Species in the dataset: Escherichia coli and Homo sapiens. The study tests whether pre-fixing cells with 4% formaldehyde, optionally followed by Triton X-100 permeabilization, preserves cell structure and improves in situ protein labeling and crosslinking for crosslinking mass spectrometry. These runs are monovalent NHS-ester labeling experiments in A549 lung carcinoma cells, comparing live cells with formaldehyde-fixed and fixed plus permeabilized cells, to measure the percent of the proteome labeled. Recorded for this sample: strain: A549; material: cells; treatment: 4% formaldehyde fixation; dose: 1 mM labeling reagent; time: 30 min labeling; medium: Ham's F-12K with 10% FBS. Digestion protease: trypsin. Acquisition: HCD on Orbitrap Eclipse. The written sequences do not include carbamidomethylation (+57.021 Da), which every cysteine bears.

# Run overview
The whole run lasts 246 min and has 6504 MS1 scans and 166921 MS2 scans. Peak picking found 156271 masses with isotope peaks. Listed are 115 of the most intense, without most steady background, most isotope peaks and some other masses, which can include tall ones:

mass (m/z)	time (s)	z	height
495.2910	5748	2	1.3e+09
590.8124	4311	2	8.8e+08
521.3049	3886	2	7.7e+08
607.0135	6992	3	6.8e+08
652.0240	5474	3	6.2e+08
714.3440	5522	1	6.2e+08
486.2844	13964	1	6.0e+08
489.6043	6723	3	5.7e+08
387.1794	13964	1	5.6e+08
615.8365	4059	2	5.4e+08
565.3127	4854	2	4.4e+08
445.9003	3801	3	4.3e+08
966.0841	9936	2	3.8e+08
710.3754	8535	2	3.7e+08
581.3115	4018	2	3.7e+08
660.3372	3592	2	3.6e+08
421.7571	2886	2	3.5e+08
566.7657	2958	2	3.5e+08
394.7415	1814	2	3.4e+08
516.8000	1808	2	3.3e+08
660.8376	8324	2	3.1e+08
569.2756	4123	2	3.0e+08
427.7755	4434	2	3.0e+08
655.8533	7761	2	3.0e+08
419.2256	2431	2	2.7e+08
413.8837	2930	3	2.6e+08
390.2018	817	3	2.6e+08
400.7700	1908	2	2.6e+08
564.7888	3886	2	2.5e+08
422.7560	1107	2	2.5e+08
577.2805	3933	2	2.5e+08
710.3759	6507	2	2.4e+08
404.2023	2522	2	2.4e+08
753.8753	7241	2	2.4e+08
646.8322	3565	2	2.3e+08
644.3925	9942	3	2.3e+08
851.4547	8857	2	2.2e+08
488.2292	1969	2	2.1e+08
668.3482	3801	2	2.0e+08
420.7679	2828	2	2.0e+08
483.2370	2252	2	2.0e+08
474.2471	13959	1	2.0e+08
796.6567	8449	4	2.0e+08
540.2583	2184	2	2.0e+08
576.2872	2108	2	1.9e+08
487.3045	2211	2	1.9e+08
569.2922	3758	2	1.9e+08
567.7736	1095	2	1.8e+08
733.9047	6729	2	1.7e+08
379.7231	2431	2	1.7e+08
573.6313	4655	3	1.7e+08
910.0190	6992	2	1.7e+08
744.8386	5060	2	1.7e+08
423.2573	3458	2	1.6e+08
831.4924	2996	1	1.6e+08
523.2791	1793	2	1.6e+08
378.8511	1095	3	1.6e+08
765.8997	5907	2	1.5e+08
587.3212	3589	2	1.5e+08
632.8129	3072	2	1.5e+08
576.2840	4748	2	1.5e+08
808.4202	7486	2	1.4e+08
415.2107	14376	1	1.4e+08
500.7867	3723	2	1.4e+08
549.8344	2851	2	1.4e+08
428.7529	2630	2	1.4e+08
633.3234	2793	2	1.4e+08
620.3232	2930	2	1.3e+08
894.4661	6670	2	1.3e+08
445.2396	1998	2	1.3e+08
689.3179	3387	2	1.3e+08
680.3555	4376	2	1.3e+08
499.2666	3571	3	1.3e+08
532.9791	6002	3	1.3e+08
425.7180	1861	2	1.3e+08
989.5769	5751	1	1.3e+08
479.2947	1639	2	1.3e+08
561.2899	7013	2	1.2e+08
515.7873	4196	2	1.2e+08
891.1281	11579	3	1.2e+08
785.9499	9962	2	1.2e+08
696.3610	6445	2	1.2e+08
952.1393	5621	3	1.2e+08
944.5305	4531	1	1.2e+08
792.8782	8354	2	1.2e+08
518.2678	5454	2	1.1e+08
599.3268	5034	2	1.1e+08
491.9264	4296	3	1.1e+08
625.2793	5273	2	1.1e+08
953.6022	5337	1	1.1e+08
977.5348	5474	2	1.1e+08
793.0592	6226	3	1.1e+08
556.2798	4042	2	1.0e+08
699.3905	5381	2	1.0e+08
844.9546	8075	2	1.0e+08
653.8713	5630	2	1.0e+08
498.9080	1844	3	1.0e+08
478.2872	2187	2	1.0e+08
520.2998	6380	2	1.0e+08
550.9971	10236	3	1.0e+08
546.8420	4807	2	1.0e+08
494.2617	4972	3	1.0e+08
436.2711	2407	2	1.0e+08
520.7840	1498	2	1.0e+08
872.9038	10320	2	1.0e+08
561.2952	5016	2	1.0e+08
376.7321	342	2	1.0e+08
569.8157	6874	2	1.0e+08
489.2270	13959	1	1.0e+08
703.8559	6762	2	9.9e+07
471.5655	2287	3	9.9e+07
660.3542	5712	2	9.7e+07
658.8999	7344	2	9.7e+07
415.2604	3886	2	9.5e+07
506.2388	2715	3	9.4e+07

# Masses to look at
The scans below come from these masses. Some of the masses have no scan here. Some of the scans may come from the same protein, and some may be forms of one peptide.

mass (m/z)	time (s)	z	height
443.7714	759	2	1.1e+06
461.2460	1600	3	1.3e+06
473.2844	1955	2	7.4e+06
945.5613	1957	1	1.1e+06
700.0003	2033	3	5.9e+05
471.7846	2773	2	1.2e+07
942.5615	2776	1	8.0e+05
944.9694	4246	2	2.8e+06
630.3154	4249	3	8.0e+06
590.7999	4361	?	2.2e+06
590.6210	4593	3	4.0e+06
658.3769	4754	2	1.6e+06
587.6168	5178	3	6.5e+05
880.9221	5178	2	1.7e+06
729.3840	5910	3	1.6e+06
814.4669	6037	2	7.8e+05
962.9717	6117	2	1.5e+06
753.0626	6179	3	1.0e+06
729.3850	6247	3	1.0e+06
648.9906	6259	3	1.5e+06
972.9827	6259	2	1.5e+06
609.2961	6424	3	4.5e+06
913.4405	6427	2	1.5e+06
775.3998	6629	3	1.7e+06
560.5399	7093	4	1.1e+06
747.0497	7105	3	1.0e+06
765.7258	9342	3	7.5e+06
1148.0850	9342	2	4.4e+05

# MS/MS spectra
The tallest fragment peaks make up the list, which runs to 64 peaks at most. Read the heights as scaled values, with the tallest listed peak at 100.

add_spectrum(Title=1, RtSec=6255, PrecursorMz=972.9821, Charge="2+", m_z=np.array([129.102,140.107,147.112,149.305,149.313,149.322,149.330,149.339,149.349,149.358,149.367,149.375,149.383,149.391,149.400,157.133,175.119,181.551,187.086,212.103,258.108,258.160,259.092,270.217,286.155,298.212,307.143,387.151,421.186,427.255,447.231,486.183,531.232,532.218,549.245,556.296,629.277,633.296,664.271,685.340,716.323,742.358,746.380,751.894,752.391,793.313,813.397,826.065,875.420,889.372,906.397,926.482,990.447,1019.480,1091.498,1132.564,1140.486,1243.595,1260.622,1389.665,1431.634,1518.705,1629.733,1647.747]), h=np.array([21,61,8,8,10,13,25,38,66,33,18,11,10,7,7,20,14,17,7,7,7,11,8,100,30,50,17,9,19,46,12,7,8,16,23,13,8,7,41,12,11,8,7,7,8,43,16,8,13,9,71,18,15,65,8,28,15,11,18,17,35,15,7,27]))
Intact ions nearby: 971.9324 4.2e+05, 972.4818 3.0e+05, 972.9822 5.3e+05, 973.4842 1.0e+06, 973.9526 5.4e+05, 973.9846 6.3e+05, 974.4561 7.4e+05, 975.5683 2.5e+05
Proposed sequence: K(+56.03)LEEEQIILEDQNCK, 90%
From: Myosin-9 (MYH9, P35579)
Annotation: y1-H2O 129.102 | y1 147.112 | a1 157.133 | int EQ 258.108 | int EE 259.092 | a2 270.217 | b2 298.212 | y2 307.143 | int EEQ 387.151 | y3 421.186 | b3 427.255 | y4-H2O 531.232 | y4-NH3 532.218 | y4 549.245 | b4 556.296 | y5 664.271 | b5 685.340 | y6 793.313 | b6 813.397 | y7-NH3 889.372 | y7 906.397 | b7 926.482 | y8 1019.480 | y9 1132.564 | y10-NH3 1243.595 | y10 1260.622 | y11 1389.665 | y12 1518.705 | y13-H2O 1629.733 | y13 1647.747

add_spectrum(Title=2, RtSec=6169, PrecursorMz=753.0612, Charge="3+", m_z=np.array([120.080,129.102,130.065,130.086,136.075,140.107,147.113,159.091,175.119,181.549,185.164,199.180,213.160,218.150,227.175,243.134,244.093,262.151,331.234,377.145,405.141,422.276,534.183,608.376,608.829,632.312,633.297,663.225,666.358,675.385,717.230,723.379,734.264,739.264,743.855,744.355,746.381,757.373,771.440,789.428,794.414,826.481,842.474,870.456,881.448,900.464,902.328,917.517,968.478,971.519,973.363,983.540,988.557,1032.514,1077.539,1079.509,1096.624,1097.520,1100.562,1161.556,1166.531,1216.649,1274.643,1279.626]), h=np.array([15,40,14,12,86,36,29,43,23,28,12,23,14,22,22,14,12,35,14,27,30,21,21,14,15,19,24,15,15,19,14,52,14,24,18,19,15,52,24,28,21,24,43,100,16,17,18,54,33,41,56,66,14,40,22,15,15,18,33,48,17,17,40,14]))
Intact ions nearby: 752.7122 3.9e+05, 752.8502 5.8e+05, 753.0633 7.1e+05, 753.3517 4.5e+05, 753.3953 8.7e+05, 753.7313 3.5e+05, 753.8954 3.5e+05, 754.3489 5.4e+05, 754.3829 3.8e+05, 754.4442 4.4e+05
Proposed sequence: KLEEEQIILEDQNCK(+56.03)LAK, 90%
From: Myosin-9 (MYH9, P35579)
Annotation: y1-H2O 129.102 | y1-NH3 130.086 | y1 147.113 | y2 218.150 | y3 331.234 | y5 675.385 | b6 757.373 | y6 789.428 | b7 870.456 | y7-NH3 900.464 | b8 983.540 | y8 1032.514 | b9 1096.624 | y9 1161.556 | y10 1274.643

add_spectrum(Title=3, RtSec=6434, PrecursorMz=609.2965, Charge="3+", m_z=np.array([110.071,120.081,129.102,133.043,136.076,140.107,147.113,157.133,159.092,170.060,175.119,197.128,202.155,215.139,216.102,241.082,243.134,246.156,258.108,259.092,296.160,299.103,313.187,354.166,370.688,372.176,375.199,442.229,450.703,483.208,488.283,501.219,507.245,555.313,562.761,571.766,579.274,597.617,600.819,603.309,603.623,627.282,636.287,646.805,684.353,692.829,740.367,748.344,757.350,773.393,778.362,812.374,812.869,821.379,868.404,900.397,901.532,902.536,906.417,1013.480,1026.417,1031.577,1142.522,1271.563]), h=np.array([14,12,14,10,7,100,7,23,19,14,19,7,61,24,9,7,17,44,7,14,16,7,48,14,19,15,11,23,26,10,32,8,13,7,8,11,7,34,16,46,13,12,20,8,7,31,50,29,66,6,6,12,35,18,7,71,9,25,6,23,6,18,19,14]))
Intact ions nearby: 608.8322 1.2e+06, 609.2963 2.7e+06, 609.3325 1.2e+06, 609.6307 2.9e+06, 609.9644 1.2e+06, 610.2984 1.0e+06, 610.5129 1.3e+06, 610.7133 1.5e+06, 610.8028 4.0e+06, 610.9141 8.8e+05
Proposed sequence: K(+56.03)QELEEICHDLEAR, 90%
From: Myosin-9 (MYH9, P35579)
Annotation: H immonium 110.071 | C(cam) immonium 133.043 | a1 157.133 | y1 175.119 | int EL-CO 215.139 | int EE-H2O 241.082 | int EL 243.134 | y2 246.156 | int QE 258.108 | int EE 259.092 | b2-NH3 296.160 | b2 313.187 | int ELE-H2O 354.166 | y6++ 370.688 | int ELE 372.176 | y3 375.199 | b3 442.229 | y7++ 450.703 | y4 488.283 | int ELEE 501.219 | y8++ 507.245 | b4 555.313 | y9-H2O++ 562.761 | y9++ 571.766 | y5 603.309 | parent-NH3+++ 603.623 | y10-H2O++ 627.282 | y10++ 636.287 | b5 684.353 | y11++ 692.829 | y6 740.367 | y12-H2O++ 748.344 | y12++ 757.350 | y13-H2O++ 812.374 | y13-NH3++ 812.869 | y13++ 821.379 | y7 900.397 | y8 1013.480 | y9 1142.522 | y10 1271.563

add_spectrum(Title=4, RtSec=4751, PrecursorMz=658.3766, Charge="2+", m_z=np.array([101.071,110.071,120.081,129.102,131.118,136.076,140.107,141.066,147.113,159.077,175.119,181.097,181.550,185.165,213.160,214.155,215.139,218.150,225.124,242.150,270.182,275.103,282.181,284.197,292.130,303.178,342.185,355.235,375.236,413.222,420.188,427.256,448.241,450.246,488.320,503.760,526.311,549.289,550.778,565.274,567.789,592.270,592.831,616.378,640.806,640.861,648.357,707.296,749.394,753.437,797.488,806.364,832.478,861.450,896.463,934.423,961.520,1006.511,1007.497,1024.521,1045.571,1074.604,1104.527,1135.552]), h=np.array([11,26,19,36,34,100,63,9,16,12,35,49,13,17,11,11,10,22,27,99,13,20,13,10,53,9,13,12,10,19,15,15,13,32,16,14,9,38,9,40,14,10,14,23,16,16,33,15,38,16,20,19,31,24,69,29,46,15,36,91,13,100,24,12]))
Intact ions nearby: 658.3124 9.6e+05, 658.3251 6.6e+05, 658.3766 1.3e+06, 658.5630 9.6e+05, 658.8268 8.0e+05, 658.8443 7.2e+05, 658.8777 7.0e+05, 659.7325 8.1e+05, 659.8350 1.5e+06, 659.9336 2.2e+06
Proposed sequence: LQLEK(+56.03)VTTEAK, 90%
From: Myosin-9 (MYH9, P35579) (or a close relative)
Annotation: Q immonium 101.071 | y1-H2O 129.102 | y1 147.113 | a2 214.155 | y2 218.150 | b2-NH3 225.124 | b2 242.150 | b3 355.235 | b6-H2O++ 375.236 | int LEK(+56.03) 427.256 | y4 448.241 | y5 549.289 | y10-H2O++ 592.831 | y6 648.357 | y7 832.478 | y8 961.520 | y9 1074.604

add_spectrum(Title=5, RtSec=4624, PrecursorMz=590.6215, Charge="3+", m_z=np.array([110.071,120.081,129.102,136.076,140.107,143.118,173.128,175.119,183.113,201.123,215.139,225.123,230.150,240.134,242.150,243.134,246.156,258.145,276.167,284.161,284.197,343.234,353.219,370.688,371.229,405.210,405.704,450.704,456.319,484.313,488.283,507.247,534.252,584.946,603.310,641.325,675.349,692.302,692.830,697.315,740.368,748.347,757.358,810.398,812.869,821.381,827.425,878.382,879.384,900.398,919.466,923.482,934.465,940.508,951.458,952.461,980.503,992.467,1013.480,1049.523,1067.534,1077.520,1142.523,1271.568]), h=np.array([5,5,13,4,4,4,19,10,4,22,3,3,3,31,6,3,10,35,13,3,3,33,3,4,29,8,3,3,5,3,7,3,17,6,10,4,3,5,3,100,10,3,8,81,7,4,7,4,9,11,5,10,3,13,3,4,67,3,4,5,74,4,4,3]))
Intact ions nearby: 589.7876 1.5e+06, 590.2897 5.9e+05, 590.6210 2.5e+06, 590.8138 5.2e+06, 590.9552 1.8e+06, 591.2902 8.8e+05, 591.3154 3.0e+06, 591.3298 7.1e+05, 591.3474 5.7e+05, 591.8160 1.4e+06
Relative to scan 3, the neutral mass is about 56.03 Da lighter. Shared peaks include that scan's y7, y7++, y8, y8++, y9, y10, y11++ and y13++.
Proposed sequence: KQELEEICHDLEAR, 99%
From: Myosin-9 (MYH9, P35579)
Annotation: H immonium 110.071 | b2-H2O++ 120.081 | y1 175.119 | b2-NH3 240.134 | y2 246.156 | y6++ 370.688 | y7++ 450.704 | y4 488.283 | y8++ 507.247 | parent-NH3+++ 584.946 | y5 603.310 | y11++ 692.830 | y6 740.368 | y12-H2O++ 748.347 | y13-NH3++ 812.869 | y13++ 821.381 | y7 900.398 | y8 1013.480 | y9 1142.523 | y10 1271.568
Looks chimeric with: ISGLIYEETR/2 at m/z 590.81, with b2 201.123 | b3 258.145 | y2 276.167 | b4 371.229 | y3 405.210 | b5 484.313 | y4 534.252 | y5 697.315 | y6 810.398 | y7 923.482 | y8 980.503 | y9 1067.534

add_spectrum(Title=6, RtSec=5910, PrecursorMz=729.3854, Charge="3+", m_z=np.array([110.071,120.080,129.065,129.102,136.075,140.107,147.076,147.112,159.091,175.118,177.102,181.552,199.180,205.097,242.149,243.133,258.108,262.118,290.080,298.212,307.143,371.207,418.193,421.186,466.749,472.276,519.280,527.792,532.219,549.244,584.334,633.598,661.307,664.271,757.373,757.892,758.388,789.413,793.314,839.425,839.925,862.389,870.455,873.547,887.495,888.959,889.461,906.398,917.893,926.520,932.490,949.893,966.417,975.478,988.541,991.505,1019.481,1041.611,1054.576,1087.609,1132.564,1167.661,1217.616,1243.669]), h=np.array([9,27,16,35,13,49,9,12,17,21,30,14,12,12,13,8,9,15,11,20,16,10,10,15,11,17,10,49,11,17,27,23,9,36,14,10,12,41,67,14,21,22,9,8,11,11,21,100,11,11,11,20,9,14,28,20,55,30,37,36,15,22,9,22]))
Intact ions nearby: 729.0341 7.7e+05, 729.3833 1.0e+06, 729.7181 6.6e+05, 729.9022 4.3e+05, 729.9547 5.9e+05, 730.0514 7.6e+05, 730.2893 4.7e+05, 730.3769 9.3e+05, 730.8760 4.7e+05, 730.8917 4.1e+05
Against scan 1, the neutral mass is about 241.18 Da heavier. Shared peaks include that scan's y2, y3, y4, y5, y6, y7, y8 and y9. Moved by the same mass: that scan's b5 to 926.520 (b7 here), b6 to 1054.576 (b8 here), b7 to 1167.661 (b9 here).
Proposed sequence: LK(+56.03)KLEEEQIILEDQNCK, 85%
From: Myosin-9 (MYH9, P35579)
Annotation: y1-H2O 129.102 | y1 147.112 | b2 298.212 | y2 307.143 | y3 421.186 | b8-NH3++ 519.280 | b8++ 527.792 | y4-NH3 532.219 | y4 549.244 | b9++ 584.334 | y5 664.271 | y6 793.314 | y7 906.398 | b7 926.520 | y8 1019.481 | b8 1054.576 | y9 1132.564 | b9 1167.661

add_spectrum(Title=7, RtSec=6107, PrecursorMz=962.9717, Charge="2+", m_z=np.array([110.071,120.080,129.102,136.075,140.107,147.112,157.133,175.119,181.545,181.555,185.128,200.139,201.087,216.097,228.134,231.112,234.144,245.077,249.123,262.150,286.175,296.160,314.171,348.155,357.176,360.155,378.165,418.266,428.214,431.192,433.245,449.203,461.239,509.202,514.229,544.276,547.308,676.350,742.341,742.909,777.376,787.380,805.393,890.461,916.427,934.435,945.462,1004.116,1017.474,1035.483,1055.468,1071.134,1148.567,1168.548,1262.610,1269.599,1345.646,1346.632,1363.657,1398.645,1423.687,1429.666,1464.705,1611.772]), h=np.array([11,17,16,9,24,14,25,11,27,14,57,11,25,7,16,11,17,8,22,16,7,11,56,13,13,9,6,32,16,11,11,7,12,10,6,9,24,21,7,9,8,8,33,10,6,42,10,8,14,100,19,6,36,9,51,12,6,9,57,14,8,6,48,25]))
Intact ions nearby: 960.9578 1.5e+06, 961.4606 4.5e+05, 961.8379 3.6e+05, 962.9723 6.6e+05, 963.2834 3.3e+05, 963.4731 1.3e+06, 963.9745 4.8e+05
Proposed sequence: IAEFTTNLTEEEEK(+56.03)SK, 90%
From: Myosin-9 (MYH9, P35579)
Annotation: F immonium 120.080 | y1-H2O 129.102 | y1 147.112 | a2 157.133 | b2 185.128 | int NL-CO 200.139 | int AE 201.087 | int TN 216.097 | int NL 228.134 | int FT-H2O 231.112 | y2 234.144 | int FT 249.123 | a3 286.175 | b3-H2O 296.160 | b3 314.171 | int AEF 348.155 | int EFT-H2O 360.155 | int EFT 378.165 | y3 418.266 | a4 433.245 | int AEFT 449.203 | b4 461.239 | b5-H2O 544.276 | y4 547.308 | y5 676.350 | b7 777.376 | y6-H2O 787.380 | y6 805.393 | b8 890.461 | y7-H2O 916.427 | y7 934.435 | y8-H2O 1017.474 | y8 1035.483 | y9 1148.567 | y10 1262.610 | y11-H2O 1345.646 | y11-NH3 1346.632 | y11 1363.657 | y12 1464.705 | y13 1611.772

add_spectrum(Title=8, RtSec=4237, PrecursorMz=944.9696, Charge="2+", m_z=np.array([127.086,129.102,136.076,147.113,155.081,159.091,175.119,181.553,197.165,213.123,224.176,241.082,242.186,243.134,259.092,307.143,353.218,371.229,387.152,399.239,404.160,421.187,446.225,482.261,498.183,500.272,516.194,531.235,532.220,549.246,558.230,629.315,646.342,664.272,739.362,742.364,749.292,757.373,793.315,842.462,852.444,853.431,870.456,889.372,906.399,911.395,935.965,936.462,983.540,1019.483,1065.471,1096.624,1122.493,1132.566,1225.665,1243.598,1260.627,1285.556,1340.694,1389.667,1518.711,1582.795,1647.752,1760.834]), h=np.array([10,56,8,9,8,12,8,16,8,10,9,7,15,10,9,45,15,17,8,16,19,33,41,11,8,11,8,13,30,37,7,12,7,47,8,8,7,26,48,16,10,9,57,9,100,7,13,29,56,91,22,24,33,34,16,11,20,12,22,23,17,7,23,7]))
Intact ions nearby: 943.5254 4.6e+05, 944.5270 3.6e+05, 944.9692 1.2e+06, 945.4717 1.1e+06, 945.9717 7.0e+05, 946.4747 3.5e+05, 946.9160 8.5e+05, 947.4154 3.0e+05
Relative to scan 1, the neutral mass is about 56.02 Da lighter. Recurring here: that scan's y6, y7, y8, y9, y10, y11, y12 and y13. Shifted by that mass: scan 1's b2 to 242.186, b3 to 371.229, b4 to 500.272, b5 to 629.315, b6 to 757.373.
Proposed sequence: KLEEEQIILEDQNCK, 99%
From: Myosin-9 (MYH9, P35579)
Annotation: y1-H2O 129.102 | y1 147.113 | b2-H2O 224.176 | int EE-H2O 241.082 | b2 242.186 | int LE 243.134 | int EE 259.092 | y2 307.143 | b3-H2O 353.218 | b3 371.229 | int EEQ 387.152 | y3-NH3 404.160 | y3 421.187 | b4-H2O 482.261 | b4 500.272 | int EEEQ 516.194 | y4-H2O 531.235 | y4-NH3 532.220 | y4 549.246 | b5 629.315 | y5 664.272 | b6-H2O 739.362 | b6 757.373 | y6 793.315 | a7 842.462 | b7-H2O 852.444 | b7-NH3 853.431 | b7 870.456 | y7-NH3 889.372 | y7 906.399 | parent-H2O++ 935.965 | parent-NH3++ 936.462 | b8 983.540 | y8 1019.483 | b9 1096.624 | y9 1132.566 | b10 1225.665 | y10-NH3 1243.598 | y10 1260.627 | b11 1340.694 | y11 1389.667 | y12 1518.711 | b13 1582.795 | y13 1647.752 | y14 1760.834

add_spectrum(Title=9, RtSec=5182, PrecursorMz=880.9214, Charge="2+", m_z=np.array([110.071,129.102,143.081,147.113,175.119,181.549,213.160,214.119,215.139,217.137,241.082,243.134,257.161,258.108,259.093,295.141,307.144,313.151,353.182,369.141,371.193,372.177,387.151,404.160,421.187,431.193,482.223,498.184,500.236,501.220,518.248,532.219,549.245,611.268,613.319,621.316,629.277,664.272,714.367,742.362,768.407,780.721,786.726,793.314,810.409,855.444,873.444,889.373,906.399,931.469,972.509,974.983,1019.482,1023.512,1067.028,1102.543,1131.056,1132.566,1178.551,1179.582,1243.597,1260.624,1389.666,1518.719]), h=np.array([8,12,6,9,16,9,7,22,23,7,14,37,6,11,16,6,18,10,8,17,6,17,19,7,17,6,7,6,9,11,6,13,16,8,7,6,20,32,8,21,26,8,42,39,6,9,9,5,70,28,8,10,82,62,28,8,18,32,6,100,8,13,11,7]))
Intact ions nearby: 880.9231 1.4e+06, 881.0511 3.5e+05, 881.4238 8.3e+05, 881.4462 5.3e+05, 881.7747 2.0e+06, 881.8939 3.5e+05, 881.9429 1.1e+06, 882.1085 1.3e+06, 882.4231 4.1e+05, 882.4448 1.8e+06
Relative to scan 8, the neutral mass is about 128.10 Da lighter. The peaks in common include scan 8's y5, y6, y7, y8, y9, y10, y11 and y12. Moved by the same mass: that scan's b3 to 243.134 (b2 here), b4 to 372.177 (b3 here), b5 to 501.220 (b4 here), b6 to 629.277 (b5 here), b7 to 742.362 (b6 here).
Proposed sequence: LEEEQIILEDQNCK, 99%
From: Myosin-9 (MYH9, P35579)
Annotation: y1-H2O 129.102 | y1 147.113 | a2 215.139 | int EE-H2O 241.082 | b2 243.134 | int EQ 258.108 | int EE 259.093 | y2 307.144 | int EQI-H2O 353.182 | int EEQ-H2O 369.141 | int EQI 371.193 | b3 372.177 | int EEQ 387.151 | y3-NH3 404.160 | y3 421.187 | int EEQI 500.236 | b4 501.220 | y4-NH3 532.219 | y4 549.245 | b5-H2O 611.268 | b5 629.277 | y5 664.272 | a6 714.367 | b6 742.362 | y6 793.314 | b7 855.444 | y7-NH3 889.373 | y7 906.399 | y8 1019.482 | y9 1132.566 | y10-NH3 1243.597 | y10 1260.624 | y11 1389.666 | y12 1518.719

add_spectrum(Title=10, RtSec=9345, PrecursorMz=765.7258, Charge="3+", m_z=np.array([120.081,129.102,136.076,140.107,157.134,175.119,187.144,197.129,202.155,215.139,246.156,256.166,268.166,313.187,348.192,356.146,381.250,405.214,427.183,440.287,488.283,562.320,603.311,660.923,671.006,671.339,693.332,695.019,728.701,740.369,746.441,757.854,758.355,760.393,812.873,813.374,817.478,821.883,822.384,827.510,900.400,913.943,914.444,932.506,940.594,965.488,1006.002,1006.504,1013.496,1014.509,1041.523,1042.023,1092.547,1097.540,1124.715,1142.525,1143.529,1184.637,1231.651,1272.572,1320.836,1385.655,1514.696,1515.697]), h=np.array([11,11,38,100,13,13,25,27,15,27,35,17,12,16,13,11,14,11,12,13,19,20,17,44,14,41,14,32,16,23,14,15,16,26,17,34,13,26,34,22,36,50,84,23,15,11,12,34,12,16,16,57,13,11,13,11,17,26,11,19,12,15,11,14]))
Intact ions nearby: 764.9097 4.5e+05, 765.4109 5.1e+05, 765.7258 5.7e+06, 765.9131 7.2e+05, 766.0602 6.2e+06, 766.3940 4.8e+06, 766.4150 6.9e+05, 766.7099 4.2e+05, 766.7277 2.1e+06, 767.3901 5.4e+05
Compared with scan 3, the neutral mass is about 469.29 Da heavier. Recurring here: that scan's y1, y2, y4, y5, y6, y7 and y9.
Proposed sequence: LTAK(+56.03)K(+56.03)QELEEICHDLEAR, 90%
From: Myosin-9 (MYH9, P35579)
Annotation: y1 175.119 | a2 187.144 | b2-H2O 197.129 | b2 215.139 | y2 246.156 | b3-H2O 268.166 | y4 488.283 | y5 603.311 | y6 740.369 | y13-NH3++ 812.873 | y13-NH3++ 13C 813.374 | y7 900.400 | y9 1142.525

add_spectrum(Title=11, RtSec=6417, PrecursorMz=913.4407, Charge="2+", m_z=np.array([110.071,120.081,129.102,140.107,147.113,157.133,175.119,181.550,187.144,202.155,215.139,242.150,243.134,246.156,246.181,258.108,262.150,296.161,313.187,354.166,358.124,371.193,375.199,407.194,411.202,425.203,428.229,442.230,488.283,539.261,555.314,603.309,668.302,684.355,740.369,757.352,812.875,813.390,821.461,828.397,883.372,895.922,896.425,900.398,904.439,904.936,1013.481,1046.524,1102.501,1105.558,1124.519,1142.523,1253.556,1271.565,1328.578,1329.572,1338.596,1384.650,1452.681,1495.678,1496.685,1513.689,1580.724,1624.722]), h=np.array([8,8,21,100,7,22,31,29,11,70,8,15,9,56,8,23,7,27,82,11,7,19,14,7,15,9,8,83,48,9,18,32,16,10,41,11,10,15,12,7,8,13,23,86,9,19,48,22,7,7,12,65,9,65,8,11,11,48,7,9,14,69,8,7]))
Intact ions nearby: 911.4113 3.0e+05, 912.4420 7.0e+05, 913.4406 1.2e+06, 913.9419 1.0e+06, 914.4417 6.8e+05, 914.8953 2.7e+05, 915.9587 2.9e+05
The same neutral mass as scan 3, in a different charge state and at about the same time. The peaks in common include that scan's y4, y5, y6, y7, y8, y9, y10 and y12++.
Proposed sequence: K(+56.03)QELEEICHDLEAR, 85%
From: Myosin-9 (MYH9, P35579)
Annotation: H immonium 110.071 | a1 157.133 | y1 175.119 | int EL-CO 215.139 | int EL 243.134 | y2 246.156 | int QE 258.108 | b2-NH3 296.161 | b2 313.187 | int QEL 371.193 | y3 375.199 | b3-NH3 425.203 | b3 442.230 | y4 488.283 | b4 555.314 | y5 603.309 | b5 684.355 | y6 740.369 | y12++ 757.352 | b6 813.390 | y7-NH3 883.372 | y7 900.398 | parent-H2O++ 904.439 | parent-H2O++ 13C 904.936 | y8 1013.481 | y9-H2O 1124.519 | y9 1142.523 | y10-H2O 1253.556 | y10 1271.565 | b10 1338.596 | y11 1384.650 | y12-H2O 1495.678 | y12-H2O 13C 1496.685 | y12 1513.689 | b12 1580.724 | y13-NH3 1624.722

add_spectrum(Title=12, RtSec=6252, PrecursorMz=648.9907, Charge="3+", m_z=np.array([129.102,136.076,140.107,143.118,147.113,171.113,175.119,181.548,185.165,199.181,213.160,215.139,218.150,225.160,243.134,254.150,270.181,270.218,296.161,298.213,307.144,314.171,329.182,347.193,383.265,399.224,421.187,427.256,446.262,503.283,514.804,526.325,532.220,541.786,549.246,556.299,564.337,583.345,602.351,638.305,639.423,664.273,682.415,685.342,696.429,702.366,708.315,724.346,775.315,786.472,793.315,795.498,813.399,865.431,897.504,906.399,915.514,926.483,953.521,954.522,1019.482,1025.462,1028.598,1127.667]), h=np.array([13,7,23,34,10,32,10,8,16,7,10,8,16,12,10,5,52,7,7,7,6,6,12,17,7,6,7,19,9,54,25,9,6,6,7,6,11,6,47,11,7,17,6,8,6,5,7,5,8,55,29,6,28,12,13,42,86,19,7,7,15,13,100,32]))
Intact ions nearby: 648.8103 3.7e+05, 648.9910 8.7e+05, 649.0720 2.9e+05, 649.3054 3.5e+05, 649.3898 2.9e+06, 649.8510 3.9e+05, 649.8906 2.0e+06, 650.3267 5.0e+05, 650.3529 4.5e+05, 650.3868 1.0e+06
The same neutral mass as scan 1, in a different charge state and at about the same time. Recurring here: that scan's y1, y2, y3, y4, y5, y6, y7 and y8.
Proposed sequence: K(+56.03)LEEEQIILEDQNCK, 90%
From: Myosin-9 (MYH9, P35579)
Annotation: y1-H2O 129.102 | y1 147.113 | a2 270.218 | b2 298.213 | y2 307.144 | y3 421.187 | b3 427.256 | y4-NH3 532.220 | y4 549.246 | b4 556.299 | y5 664.273 | b5 685.342 | y6 793.315 | b6 813.399 | y7 906.399 | b7 926.483 | y8 1019.482

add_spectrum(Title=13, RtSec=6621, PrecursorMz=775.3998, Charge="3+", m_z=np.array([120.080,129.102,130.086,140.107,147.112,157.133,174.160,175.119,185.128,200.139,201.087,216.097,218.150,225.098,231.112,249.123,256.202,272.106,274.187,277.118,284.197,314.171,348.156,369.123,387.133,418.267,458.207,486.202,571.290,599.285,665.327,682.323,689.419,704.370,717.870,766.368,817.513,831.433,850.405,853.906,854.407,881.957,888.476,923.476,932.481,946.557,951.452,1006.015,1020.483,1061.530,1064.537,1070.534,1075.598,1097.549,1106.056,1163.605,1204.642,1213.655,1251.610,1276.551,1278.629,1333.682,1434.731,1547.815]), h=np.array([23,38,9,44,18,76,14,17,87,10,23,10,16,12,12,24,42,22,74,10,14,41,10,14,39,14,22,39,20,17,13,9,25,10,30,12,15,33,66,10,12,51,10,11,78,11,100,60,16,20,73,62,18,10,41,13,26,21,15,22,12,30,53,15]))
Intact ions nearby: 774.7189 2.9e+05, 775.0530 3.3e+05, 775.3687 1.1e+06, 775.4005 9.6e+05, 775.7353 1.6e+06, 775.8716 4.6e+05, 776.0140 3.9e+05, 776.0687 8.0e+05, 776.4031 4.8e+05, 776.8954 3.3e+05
Relative to scan 7, the neutral mass is about 399.25 Da heavier. Recurring here: scan 7's b2, b3 and y1. Moved by the same mass: that scan's y3 to 817.513 (y7 here), y4 to 946.557 (y8 here), y5 to 1075.598 (y9 here), y6 to 1204.642 (y10 here), y7 to 1333.682 (y11 here).
Proposed sequence: IAEFTTNLTEEEEKSK(+56.03)SLAK, 80%
From: Myosin-9 (MYH9, P35579), if the peptide is right
Annotation: F immonium 120.080 | y1-H2O 129.102 | y1-NH3 130.086 | y1 147.112 | a2 157.133 | b2 185.128 | y2-H2O 200.139 | int AE 201.087 | int TN 216.097 | y2 218.150 | int FT-H2O 231.112 | int FT 249.123 | int EF 277.118 | b3 314.171 | int AEF 348.156 | y4 418.267 | y6 689.419 | y12++ 717.870 | y7 817.513 | y14++ 831.433 | y15++ 881.957 | y16-H2O++ 923.476 | y16++ 932.481 | y8 946.557 | y17++ 1006.015 | y18-H2O++ 1061.530 | y18++ 1070.534 | y9 1075.598 | y19-NH3++ 1097.549 | y19++ 1106.056 | y10 1204.642 | y11 1333.682 | y12 1434.731 | y13 1547.815

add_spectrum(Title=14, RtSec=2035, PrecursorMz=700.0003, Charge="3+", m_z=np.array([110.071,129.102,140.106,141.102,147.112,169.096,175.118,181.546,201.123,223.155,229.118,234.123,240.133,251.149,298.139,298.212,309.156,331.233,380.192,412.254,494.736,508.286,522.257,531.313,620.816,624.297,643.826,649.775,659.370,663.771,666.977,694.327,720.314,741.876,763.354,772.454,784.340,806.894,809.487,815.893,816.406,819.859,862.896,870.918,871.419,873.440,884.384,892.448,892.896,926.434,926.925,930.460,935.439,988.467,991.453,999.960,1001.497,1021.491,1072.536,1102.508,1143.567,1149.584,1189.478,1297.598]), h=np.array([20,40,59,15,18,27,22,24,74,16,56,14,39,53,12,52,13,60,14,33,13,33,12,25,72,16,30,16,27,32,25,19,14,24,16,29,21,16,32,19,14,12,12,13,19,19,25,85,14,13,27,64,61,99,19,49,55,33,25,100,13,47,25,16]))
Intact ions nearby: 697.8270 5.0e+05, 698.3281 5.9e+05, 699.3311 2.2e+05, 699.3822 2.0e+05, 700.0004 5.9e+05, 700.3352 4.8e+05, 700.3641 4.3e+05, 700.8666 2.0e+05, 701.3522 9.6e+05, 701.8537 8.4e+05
Proposed sequence: VEEEEERCQHLQAEK(+56.03)K, 90%
From: Myosin-9 (MYH9, P35579)
Annotation: H immonium 110.071 | y1-H2O 129.102 | y1 147.112 | a2 201.123 | b2 229.118 | y2 331.233 | y4 531.313 | y5 659.370 | b10++ 663.771 | y15+++ 666.977 | parent-NH3+++ 694.327 | b11++ 720.314 | y11++ 741.876 | y6 772.454 | b12++ 784.340 | b13++ 819.859 | y13++ 870.918 | y13++ 13C 871.419 | b14++ 884.384 | y14-H2O++ 926.434 | y14-NH3++ 926.925 | y14++ 935.439 | y15-NH3++ 991.453 | y15++ 999.960 | b9 1189.478

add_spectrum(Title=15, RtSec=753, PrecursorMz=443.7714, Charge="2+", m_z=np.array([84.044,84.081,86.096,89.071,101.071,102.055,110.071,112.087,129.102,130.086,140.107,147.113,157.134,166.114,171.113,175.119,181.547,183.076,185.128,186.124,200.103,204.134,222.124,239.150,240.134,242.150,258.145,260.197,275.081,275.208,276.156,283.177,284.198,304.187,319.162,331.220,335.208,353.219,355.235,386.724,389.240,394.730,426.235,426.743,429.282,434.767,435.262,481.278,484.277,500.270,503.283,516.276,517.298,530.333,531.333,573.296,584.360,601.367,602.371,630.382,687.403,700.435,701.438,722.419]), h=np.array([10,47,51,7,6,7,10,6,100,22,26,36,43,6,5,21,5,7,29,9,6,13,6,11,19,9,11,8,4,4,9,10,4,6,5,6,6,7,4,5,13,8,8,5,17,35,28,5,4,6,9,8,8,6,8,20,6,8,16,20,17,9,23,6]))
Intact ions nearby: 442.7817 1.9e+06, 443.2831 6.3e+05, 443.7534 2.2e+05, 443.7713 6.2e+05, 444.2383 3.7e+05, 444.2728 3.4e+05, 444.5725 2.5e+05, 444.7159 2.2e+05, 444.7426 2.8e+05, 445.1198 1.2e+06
Proposed sequence: QKLQLEK, 99%
From: Myosin-9 (MYH9, P35579) (or a close relative)
Annotation: E-H2O immonium 84.044 | K-NH3 immonium 84.081 | L/I immonium 86.096 | a1 101.071 | E immonium 102.055 | y1-H2O 129.102 | y1-NH3 130.086 | y1 147.113 | b2-H2O 239.150 | b2-NH3 240.134 | y2-H2O 258.145 | y2 276.156 | b3-NH3 353.219 | y3 389.240 | parent-H2O++ 434.767 | parent-NH3++ 435.262 | b4-NH3 481.278 | int LQLE 484.277 | y4-NH3 500.270 | y4 517.298 | y5 630.382 | b6-H2O 722.419
Looks chimeric with: ALVATPGKK/2 at m/z 442.78, with b2 185.128 | y2 275.208 | b3 284.198 | b4 355.235 | y4 429.282 | y5 530.333 | y6 601.367 | y7 700.435

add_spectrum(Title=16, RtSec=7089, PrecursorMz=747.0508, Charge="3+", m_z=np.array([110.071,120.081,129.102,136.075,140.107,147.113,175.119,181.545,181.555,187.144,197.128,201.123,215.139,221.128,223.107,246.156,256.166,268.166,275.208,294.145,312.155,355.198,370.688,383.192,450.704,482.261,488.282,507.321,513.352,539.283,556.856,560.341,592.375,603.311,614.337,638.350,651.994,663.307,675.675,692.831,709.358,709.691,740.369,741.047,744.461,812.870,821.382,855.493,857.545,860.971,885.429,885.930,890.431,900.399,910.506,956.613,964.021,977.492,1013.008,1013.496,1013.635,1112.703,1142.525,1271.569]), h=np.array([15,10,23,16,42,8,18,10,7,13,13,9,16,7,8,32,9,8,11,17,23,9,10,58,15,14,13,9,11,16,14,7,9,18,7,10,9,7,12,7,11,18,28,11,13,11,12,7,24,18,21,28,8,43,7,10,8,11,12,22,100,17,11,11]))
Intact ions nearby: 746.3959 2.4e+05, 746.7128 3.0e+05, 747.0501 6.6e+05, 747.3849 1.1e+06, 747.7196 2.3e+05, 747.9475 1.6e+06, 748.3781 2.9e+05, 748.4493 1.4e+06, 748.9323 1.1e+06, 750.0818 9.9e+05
Relative to scan 10, the neutral mass is about 56.03 Da lighter. Recurring here: that scan's b2, y1, y2, y4, y5, y6, y7 and y9.
Proposed sequence: LTAK(+56.03)KQELEEICHDLEAR, 90%
From: Myosin-9 (MYH9, P35579)
Annotation: H immonium 110.071 | y1 175.119 | a2 187.144 | b2-H2O 197.128 | b2 215.139 | y2 246.156 | b3-H2O 268.166 | y6++ 370.688 | y7++ 450.704 | y4 488.282 | y5 603.311 | y15+++ 651.994 | y16+++ 675.675 | y11++ 692.831 | y17+++ 709.358 | y17+++ 13C 709.691 | y6 740.369 | parent-H2O+++ 741.047 | y13-NH3++ 812.870 | y13++ 821.382 | b7 855.493 | y14++ 885.429 | y14++ 13C 885.930 | y7 900.399 | y15++ 977.492 | y16++ 1013.008 | y9 1142.525 | y10 1271.569

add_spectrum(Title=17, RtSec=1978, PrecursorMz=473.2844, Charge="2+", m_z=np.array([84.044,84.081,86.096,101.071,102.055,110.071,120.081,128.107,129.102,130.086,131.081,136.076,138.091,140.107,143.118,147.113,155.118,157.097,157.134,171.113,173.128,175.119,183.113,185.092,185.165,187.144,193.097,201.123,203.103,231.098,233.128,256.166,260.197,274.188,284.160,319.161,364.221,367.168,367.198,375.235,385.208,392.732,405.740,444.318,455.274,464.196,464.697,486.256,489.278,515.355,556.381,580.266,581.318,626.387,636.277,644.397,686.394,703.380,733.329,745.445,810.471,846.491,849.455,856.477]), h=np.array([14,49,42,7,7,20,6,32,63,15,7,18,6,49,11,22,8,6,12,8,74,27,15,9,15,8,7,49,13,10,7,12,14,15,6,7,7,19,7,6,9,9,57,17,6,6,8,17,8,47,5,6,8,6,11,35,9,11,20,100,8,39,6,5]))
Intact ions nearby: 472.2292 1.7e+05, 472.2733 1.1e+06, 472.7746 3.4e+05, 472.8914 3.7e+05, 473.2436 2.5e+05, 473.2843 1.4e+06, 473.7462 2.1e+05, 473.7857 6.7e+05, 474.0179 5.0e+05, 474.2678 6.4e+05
Proposed sequence: VTTEAK(+56.03)LK, 90%
From: Myosin-9 (MYH9, P35579)
Annotation: E-H2O immonium 84.044 | K-NH3 immonium 84.081 | L/I immonium 86.096 | E immonium 102.055 | y1-H2O 129.102 | y1-NH3 130.086 | y1 147.113 | a2 173.128 | b2-H2O 183.113 | int TT-H2O 185.092 | b2 201.123 | int TT 203.103 | int TE 231.098 | int AK(+56.03) 256.166 | y2 260.197 | b3-H2O 284.160 | y6-H2O++ 364.221 | int EAK(+56.03)-H2O 367.198 | int EAK(+56.03) 385.208 | y3 444.318 | int TEAK(+56.03) 486.256 | y4 515.355 | y5-H2O 626.387 | y5 644.397 | y6 745.445 | y7 846.491

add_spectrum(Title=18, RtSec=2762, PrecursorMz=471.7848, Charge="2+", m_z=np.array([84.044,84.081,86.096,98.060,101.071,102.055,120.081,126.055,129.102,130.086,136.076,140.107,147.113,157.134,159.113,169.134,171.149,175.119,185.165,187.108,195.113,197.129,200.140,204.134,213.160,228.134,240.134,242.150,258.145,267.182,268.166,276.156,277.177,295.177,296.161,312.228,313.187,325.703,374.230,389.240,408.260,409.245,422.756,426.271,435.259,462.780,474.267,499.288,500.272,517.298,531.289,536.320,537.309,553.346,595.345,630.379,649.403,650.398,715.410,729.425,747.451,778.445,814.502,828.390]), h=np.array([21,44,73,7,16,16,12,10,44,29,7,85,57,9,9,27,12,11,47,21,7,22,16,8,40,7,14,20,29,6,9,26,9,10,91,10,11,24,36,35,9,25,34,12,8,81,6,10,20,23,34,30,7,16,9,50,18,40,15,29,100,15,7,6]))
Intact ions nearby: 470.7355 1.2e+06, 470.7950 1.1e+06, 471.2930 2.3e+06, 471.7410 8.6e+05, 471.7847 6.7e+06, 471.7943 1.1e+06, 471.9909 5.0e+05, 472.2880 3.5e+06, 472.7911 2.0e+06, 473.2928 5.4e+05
Relative to scan 15, this peptide measures about 56.03 Da heavier. Recurring here: scan 15's y1, y2, y3, y4 and y5.
Proposed sequence: QK(+56.03)LQLEK, 90%
From: Myosin-9 (MYH9, P35579) (or a close relative)
Annotation: E-H2O immonium 84.044 | K-NH3 immonium 84.081 | L/I immonium 86.096 | a1 101.071 | E immonium 102.055 | y1-H2O 129.102 | y1-NH3 130.086 | y1 147.113 | int LQ 242.150 | y2-H2O 258.145 | y2 276.156 | b2-H2O 295.177 | b2-NH3 296.161 | b2 313.187 | y3 389.240 | b3-H2O 408.260 | b3-NH3 409.245 | b3 426.271 | parent-H2O++ 462.780 | y4-H2O 499.288 | y4-NH3 500.272 | y4 517.298 | b4-H2O 536.320 | b4-NH3 537.309 | y5 630.379 | b5-H2O 649.403 | b6-H2O 778.445 | y6 814.502

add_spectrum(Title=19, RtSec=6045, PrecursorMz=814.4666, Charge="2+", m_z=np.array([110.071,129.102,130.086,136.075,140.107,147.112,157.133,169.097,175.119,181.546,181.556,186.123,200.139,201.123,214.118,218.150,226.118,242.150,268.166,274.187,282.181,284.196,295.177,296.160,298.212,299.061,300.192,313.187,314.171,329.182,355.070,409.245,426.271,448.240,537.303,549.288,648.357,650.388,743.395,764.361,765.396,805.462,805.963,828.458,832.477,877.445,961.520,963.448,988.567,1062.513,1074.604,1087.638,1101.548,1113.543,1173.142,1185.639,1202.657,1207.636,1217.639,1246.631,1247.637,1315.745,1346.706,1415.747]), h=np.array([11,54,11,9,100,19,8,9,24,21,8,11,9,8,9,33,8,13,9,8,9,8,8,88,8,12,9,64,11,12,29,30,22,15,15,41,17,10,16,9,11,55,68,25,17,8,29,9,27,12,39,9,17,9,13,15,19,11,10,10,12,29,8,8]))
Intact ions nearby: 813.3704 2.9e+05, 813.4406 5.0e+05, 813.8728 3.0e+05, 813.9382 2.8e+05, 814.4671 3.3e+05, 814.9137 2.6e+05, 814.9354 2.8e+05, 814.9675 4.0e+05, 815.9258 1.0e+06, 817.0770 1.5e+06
Compared with scan 4, the neutral mass is about 312.18 Da heavier. Recurring here: scan 4's y1, y2, y4, y5, y6, y7, y8 and y9.
Proposed sequence: QK(+56.03)LQLEK(+56.03)VTTEAK, 90%
From: Myosin-9 (MYH9, P35579) (or a close relative)
Annotation: y1-H2O 129.102 | y1-NH3 130.086 | y1 147.112 | y2-H2O 200.139 | y2-NH3 201.123 | y2 218.150 | int LQ 242.150 | int K(+56.03)V 284.196 | b2-H2O 295.177 | b2-NH3 296.160 | int K(+56.03)L 298.212 | b2 313.187 | int EK(+56.03) 314.171 | y3-H2O 329.182 | b3-NH3 409.245 | b3 426.271 | y4 448.240 | b4-NH3 537.303 | y5 549.288 | y6 648.357 | b5-NH3 650.388 | parent-H2O++ 805.462 | parent-H2O++ 13C 805.963 | y7 832.477 | y8 961.520 | y9 1074.604 | y10-NH3 1185.639 | y10 1202.657 | y11 1315.745

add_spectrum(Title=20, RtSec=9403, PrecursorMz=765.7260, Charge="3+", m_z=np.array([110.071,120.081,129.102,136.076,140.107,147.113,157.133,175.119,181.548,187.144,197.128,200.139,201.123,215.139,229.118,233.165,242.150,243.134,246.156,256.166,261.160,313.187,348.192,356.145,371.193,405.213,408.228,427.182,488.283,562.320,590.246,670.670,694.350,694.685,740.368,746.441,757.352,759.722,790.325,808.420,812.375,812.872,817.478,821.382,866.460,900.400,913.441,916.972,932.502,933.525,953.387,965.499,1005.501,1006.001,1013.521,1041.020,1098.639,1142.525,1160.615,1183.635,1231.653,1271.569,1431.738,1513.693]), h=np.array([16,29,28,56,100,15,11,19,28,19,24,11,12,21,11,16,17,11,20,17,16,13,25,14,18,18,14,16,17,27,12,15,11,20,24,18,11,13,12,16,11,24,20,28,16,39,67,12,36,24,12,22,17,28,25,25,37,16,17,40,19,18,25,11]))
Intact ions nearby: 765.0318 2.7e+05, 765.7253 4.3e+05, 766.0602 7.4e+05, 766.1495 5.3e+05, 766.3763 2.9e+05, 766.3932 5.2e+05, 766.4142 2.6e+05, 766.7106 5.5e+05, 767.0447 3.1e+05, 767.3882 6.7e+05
Same precursor as scan 10. Recurring here: that scan's b2, y1, y2, y4, y6, y7 and y9.
Proposed sequence: LTAK(+56.03)K(+56.03)QELEEICHDLEAR, 90%
From: Myosin-9 (MYH9, P35579)
Annotation: H immonium 110.071 | y1 175.119 | a2 187.144 | b2-H2O 197.128 | b2 215.139 | y2 246.156 | int QEL 371.193 | y4 488.283 | y15+++ 670.670 | y16+++ 694.350 | y16+++ 13C 694.685 | y6 740.368 | y12++ 757.352 | parent-H2O+++ 759.722 | y13-H2O++ 812.375 | y13-NH3++ 812.872 | y13++ 821.382 | y7 900.400 | y14++ 913.441 | y15++ 1005.501 | y15++ 13C 1006.001 | y16++ 1041.020 | y9 1142.525 | y10 1271.569 | y12 1513.693

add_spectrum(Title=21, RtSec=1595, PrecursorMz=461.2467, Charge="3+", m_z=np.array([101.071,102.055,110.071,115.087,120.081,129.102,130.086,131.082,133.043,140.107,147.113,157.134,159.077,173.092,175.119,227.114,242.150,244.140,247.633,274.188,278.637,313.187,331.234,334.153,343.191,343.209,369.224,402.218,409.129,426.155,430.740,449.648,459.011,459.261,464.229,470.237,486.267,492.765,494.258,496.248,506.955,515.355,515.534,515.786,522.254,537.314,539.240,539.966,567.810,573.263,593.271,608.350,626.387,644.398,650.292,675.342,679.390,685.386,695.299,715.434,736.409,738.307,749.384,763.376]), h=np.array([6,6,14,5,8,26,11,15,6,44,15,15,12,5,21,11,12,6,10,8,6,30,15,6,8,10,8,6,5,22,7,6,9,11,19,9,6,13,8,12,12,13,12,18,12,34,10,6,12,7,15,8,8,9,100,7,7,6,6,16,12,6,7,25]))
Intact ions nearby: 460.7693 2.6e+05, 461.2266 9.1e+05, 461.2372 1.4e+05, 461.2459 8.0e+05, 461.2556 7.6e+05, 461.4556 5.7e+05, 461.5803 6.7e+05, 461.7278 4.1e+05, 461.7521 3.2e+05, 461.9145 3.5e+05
Proposed sequence: CQHLQAEK(+56.03)K(+56.03)K, 90%
From: Myosin-9 (MYH9, P35579)
Annotation: Q immonium 101.071 | E immonium 102.055 | H immonium 110.071 | y1-H2O 129.102 | y1-NH3 130.086 | a1 133.043 | y1 147.113 | y2 331.234 | b5++ 334.153 | b3-NH3 409.129 | b3 426.155 | y3 515.355 | b4 539.240 | y4-H2O 626.387 | y4 644.398 | y5 715.434

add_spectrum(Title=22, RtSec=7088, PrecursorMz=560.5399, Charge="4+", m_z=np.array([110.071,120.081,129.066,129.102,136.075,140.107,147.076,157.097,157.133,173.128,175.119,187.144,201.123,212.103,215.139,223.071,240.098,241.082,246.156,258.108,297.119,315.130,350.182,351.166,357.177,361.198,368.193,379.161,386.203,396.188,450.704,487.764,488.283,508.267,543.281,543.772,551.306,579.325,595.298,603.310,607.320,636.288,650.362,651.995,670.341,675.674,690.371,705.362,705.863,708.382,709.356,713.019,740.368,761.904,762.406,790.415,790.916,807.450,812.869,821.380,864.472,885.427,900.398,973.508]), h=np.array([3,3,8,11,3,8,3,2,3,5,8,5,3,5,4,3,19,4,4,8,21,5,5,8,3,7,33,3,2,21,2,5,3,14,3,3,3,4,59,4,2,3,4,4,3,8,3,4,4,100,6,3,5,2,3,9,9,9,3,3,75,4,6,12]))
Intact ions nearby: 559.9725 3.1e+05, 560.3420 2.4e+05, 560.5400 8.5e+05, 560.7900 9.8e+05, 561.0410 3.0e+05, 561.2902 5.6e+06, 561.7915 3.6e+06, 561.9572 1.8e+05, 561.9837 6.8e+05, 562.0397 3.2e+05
Proposed sequence: LTAK(+56.03)KQELEEICHDLEAR, 35%
From: Myosin-9 (MYH9, P35579), if the peptide is right
Annotation: H immonium 110.071 | y1 175.119 | a2 187.144 | b2 215.139 | y2 246.156 | y7++ 450.704 | y4 488.283 | y5 603.310 | y10++ 636.288 | y15+++ 651.995 | y16+++ 675.674 | y17+++ 709.356 | y6 740.368 | y13-NH3++ 812.869 | y13++ 821.380 | y14++ 885.427 | y7 900.398

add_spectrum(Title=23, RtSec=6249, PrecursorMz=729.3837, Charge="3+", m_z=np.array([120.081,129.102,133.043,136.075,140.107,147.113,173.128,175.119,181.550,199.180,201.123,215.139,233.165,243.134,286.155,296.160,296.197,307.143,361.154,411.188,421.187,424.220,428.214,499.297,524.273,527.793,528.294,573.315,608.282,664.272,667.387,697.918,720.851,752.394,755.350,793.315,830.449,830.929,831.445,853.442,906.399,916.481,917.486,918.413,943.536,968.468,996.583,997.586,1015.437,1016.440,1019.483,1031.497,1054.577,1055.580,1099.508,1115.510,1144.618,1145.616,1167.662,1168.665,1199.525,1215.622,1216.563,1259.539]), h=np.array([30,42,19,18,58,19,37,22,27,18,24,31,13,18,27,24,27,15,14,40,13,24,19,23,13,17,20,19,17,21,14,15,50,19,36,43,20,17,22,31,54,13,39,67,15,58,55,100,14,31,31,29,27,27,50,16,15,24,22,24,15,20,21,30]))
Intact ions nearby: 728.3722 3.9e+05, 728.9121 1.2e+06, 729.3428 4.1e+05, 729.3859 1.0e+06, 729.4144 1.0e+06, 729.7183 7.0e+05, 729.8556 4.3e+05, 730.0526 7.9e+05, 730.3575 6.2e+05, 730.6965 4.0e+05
Proposed sequence: LK(+56.03)KLEEEQIILEDQNCK, 20%; or LKK(+56.03)LEEEQIILEDQNCK, 15%
From: Myosin-9 (MYH9, P35579), if the peptide is right
Annotation for the first candidate: y1-H2O 129.102 | C(cam) immonium 133.043 | y1 147.113 | y2 307.143 | y3 421.187 | b8++ 527.793 | b8++ 13C 528.294 | y5 664.272 | y6 793.315 | y7 906.399 | y8 1019.483 | b8 1054.577 | b8 13C 1055.580 | b9 1167.662 | b9 13C 1168.665

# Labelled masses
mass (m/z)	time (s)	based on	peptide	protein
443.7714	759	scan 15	QKLQLEK	MYH9 (or a close relative)
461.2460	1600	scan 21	CQHLQAEK(+56.03)K(+56.03)K	MYH9
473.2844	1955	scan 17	VTTEAK(+56.03)LK	MYH9
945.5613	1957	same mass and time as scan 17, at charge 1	VTTEAK(+56.03)LK	MYH9
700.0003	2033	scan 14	VEEEEERCQHLQAEK(+56.03)K	MYH9
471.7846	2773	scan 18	QK(+56.03)LQLEK	MYH9 (or a close relative)
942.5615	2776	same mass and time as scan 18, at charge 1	QK(+56.03)LQLEK	MYH9 (or a close relative)
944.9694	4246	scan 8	KLEEEQIILEDQNCK	MYH9
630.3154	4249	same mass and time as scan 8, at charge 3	KLEEEQIILEDQNCK	MYH9
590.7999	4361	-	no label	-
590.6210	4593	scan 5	KQELEEICHDLEAR	MYH9
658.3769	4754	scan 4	LQLEK(+56.03)VTTEAK	MYH9 (or a close relative)
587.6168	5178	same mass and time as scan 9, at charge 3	LEEEQIILEDQNCK	MYH9
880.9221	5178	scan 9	LEEEQIILEDQNCK	MYH9
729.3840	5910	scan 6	LK(+56.03)KLEEEQIILEDQNCK	MYH9
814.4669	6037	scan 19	QK(+56.03)LQLEK(+56.03)VTTEAK	MYH9 (or a close relative)
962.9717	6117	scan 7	IAEFTTNLTEEEEK(+56.03)SK	MYH9
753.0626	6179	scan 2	KLEEEQIILEDQNCK(+56.03)LAK	MYH9
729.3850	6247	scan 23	LK(+56.03)KLEEEQIILEDQNCK (only a guess)	MYH9, if the peptide is right
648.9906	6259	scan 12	K(+56.03)LEEEQIILEDQNCK	MYH9
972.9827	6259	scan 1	K(+56.03)LEEEQIILEDQNCK	MYH9
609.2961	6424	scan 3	K(+56.03)QELEEICHDLEAR	MYH9
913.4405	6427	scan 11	K(+56.03)QELEEICHDLEAR	MYH9
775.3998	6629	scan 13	IAEFTTNLTEEEEKSK(+56.03)SLAK (uncertain)	MYH9, if the peptide is right
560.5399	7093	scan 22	LTAK(+56.03)KQELEEICHDLEAR (only a guess)	MYH9, if the peptide is right
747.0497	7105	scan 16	LTAK(+56.03)KQELEEICHDLEAR	MYH9
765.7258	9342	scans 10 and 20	LTAK(+56.03)K(+56.03)QELEEICHDLEAR	MYH9
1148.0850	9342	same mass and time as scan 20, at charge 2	LTAK(+56.03)K(+56.03)QELEEICHDLEAR	MYH9

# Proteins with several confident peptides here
- Scans 1, 2, 3, 4, 5, 6, 7, 8, 9, 10, 11, 12, 14, 15, 16, 17, 18, 19, 20 and 21: 13 peptides of Myosin-9 (MYH9, P35579). These scans cover residues 906-940, 960-992 and 1001-1016 of its 1960 residues. 3 of the peptides could also come from a close relative. Scans 13, 22 and 23 may belong here too.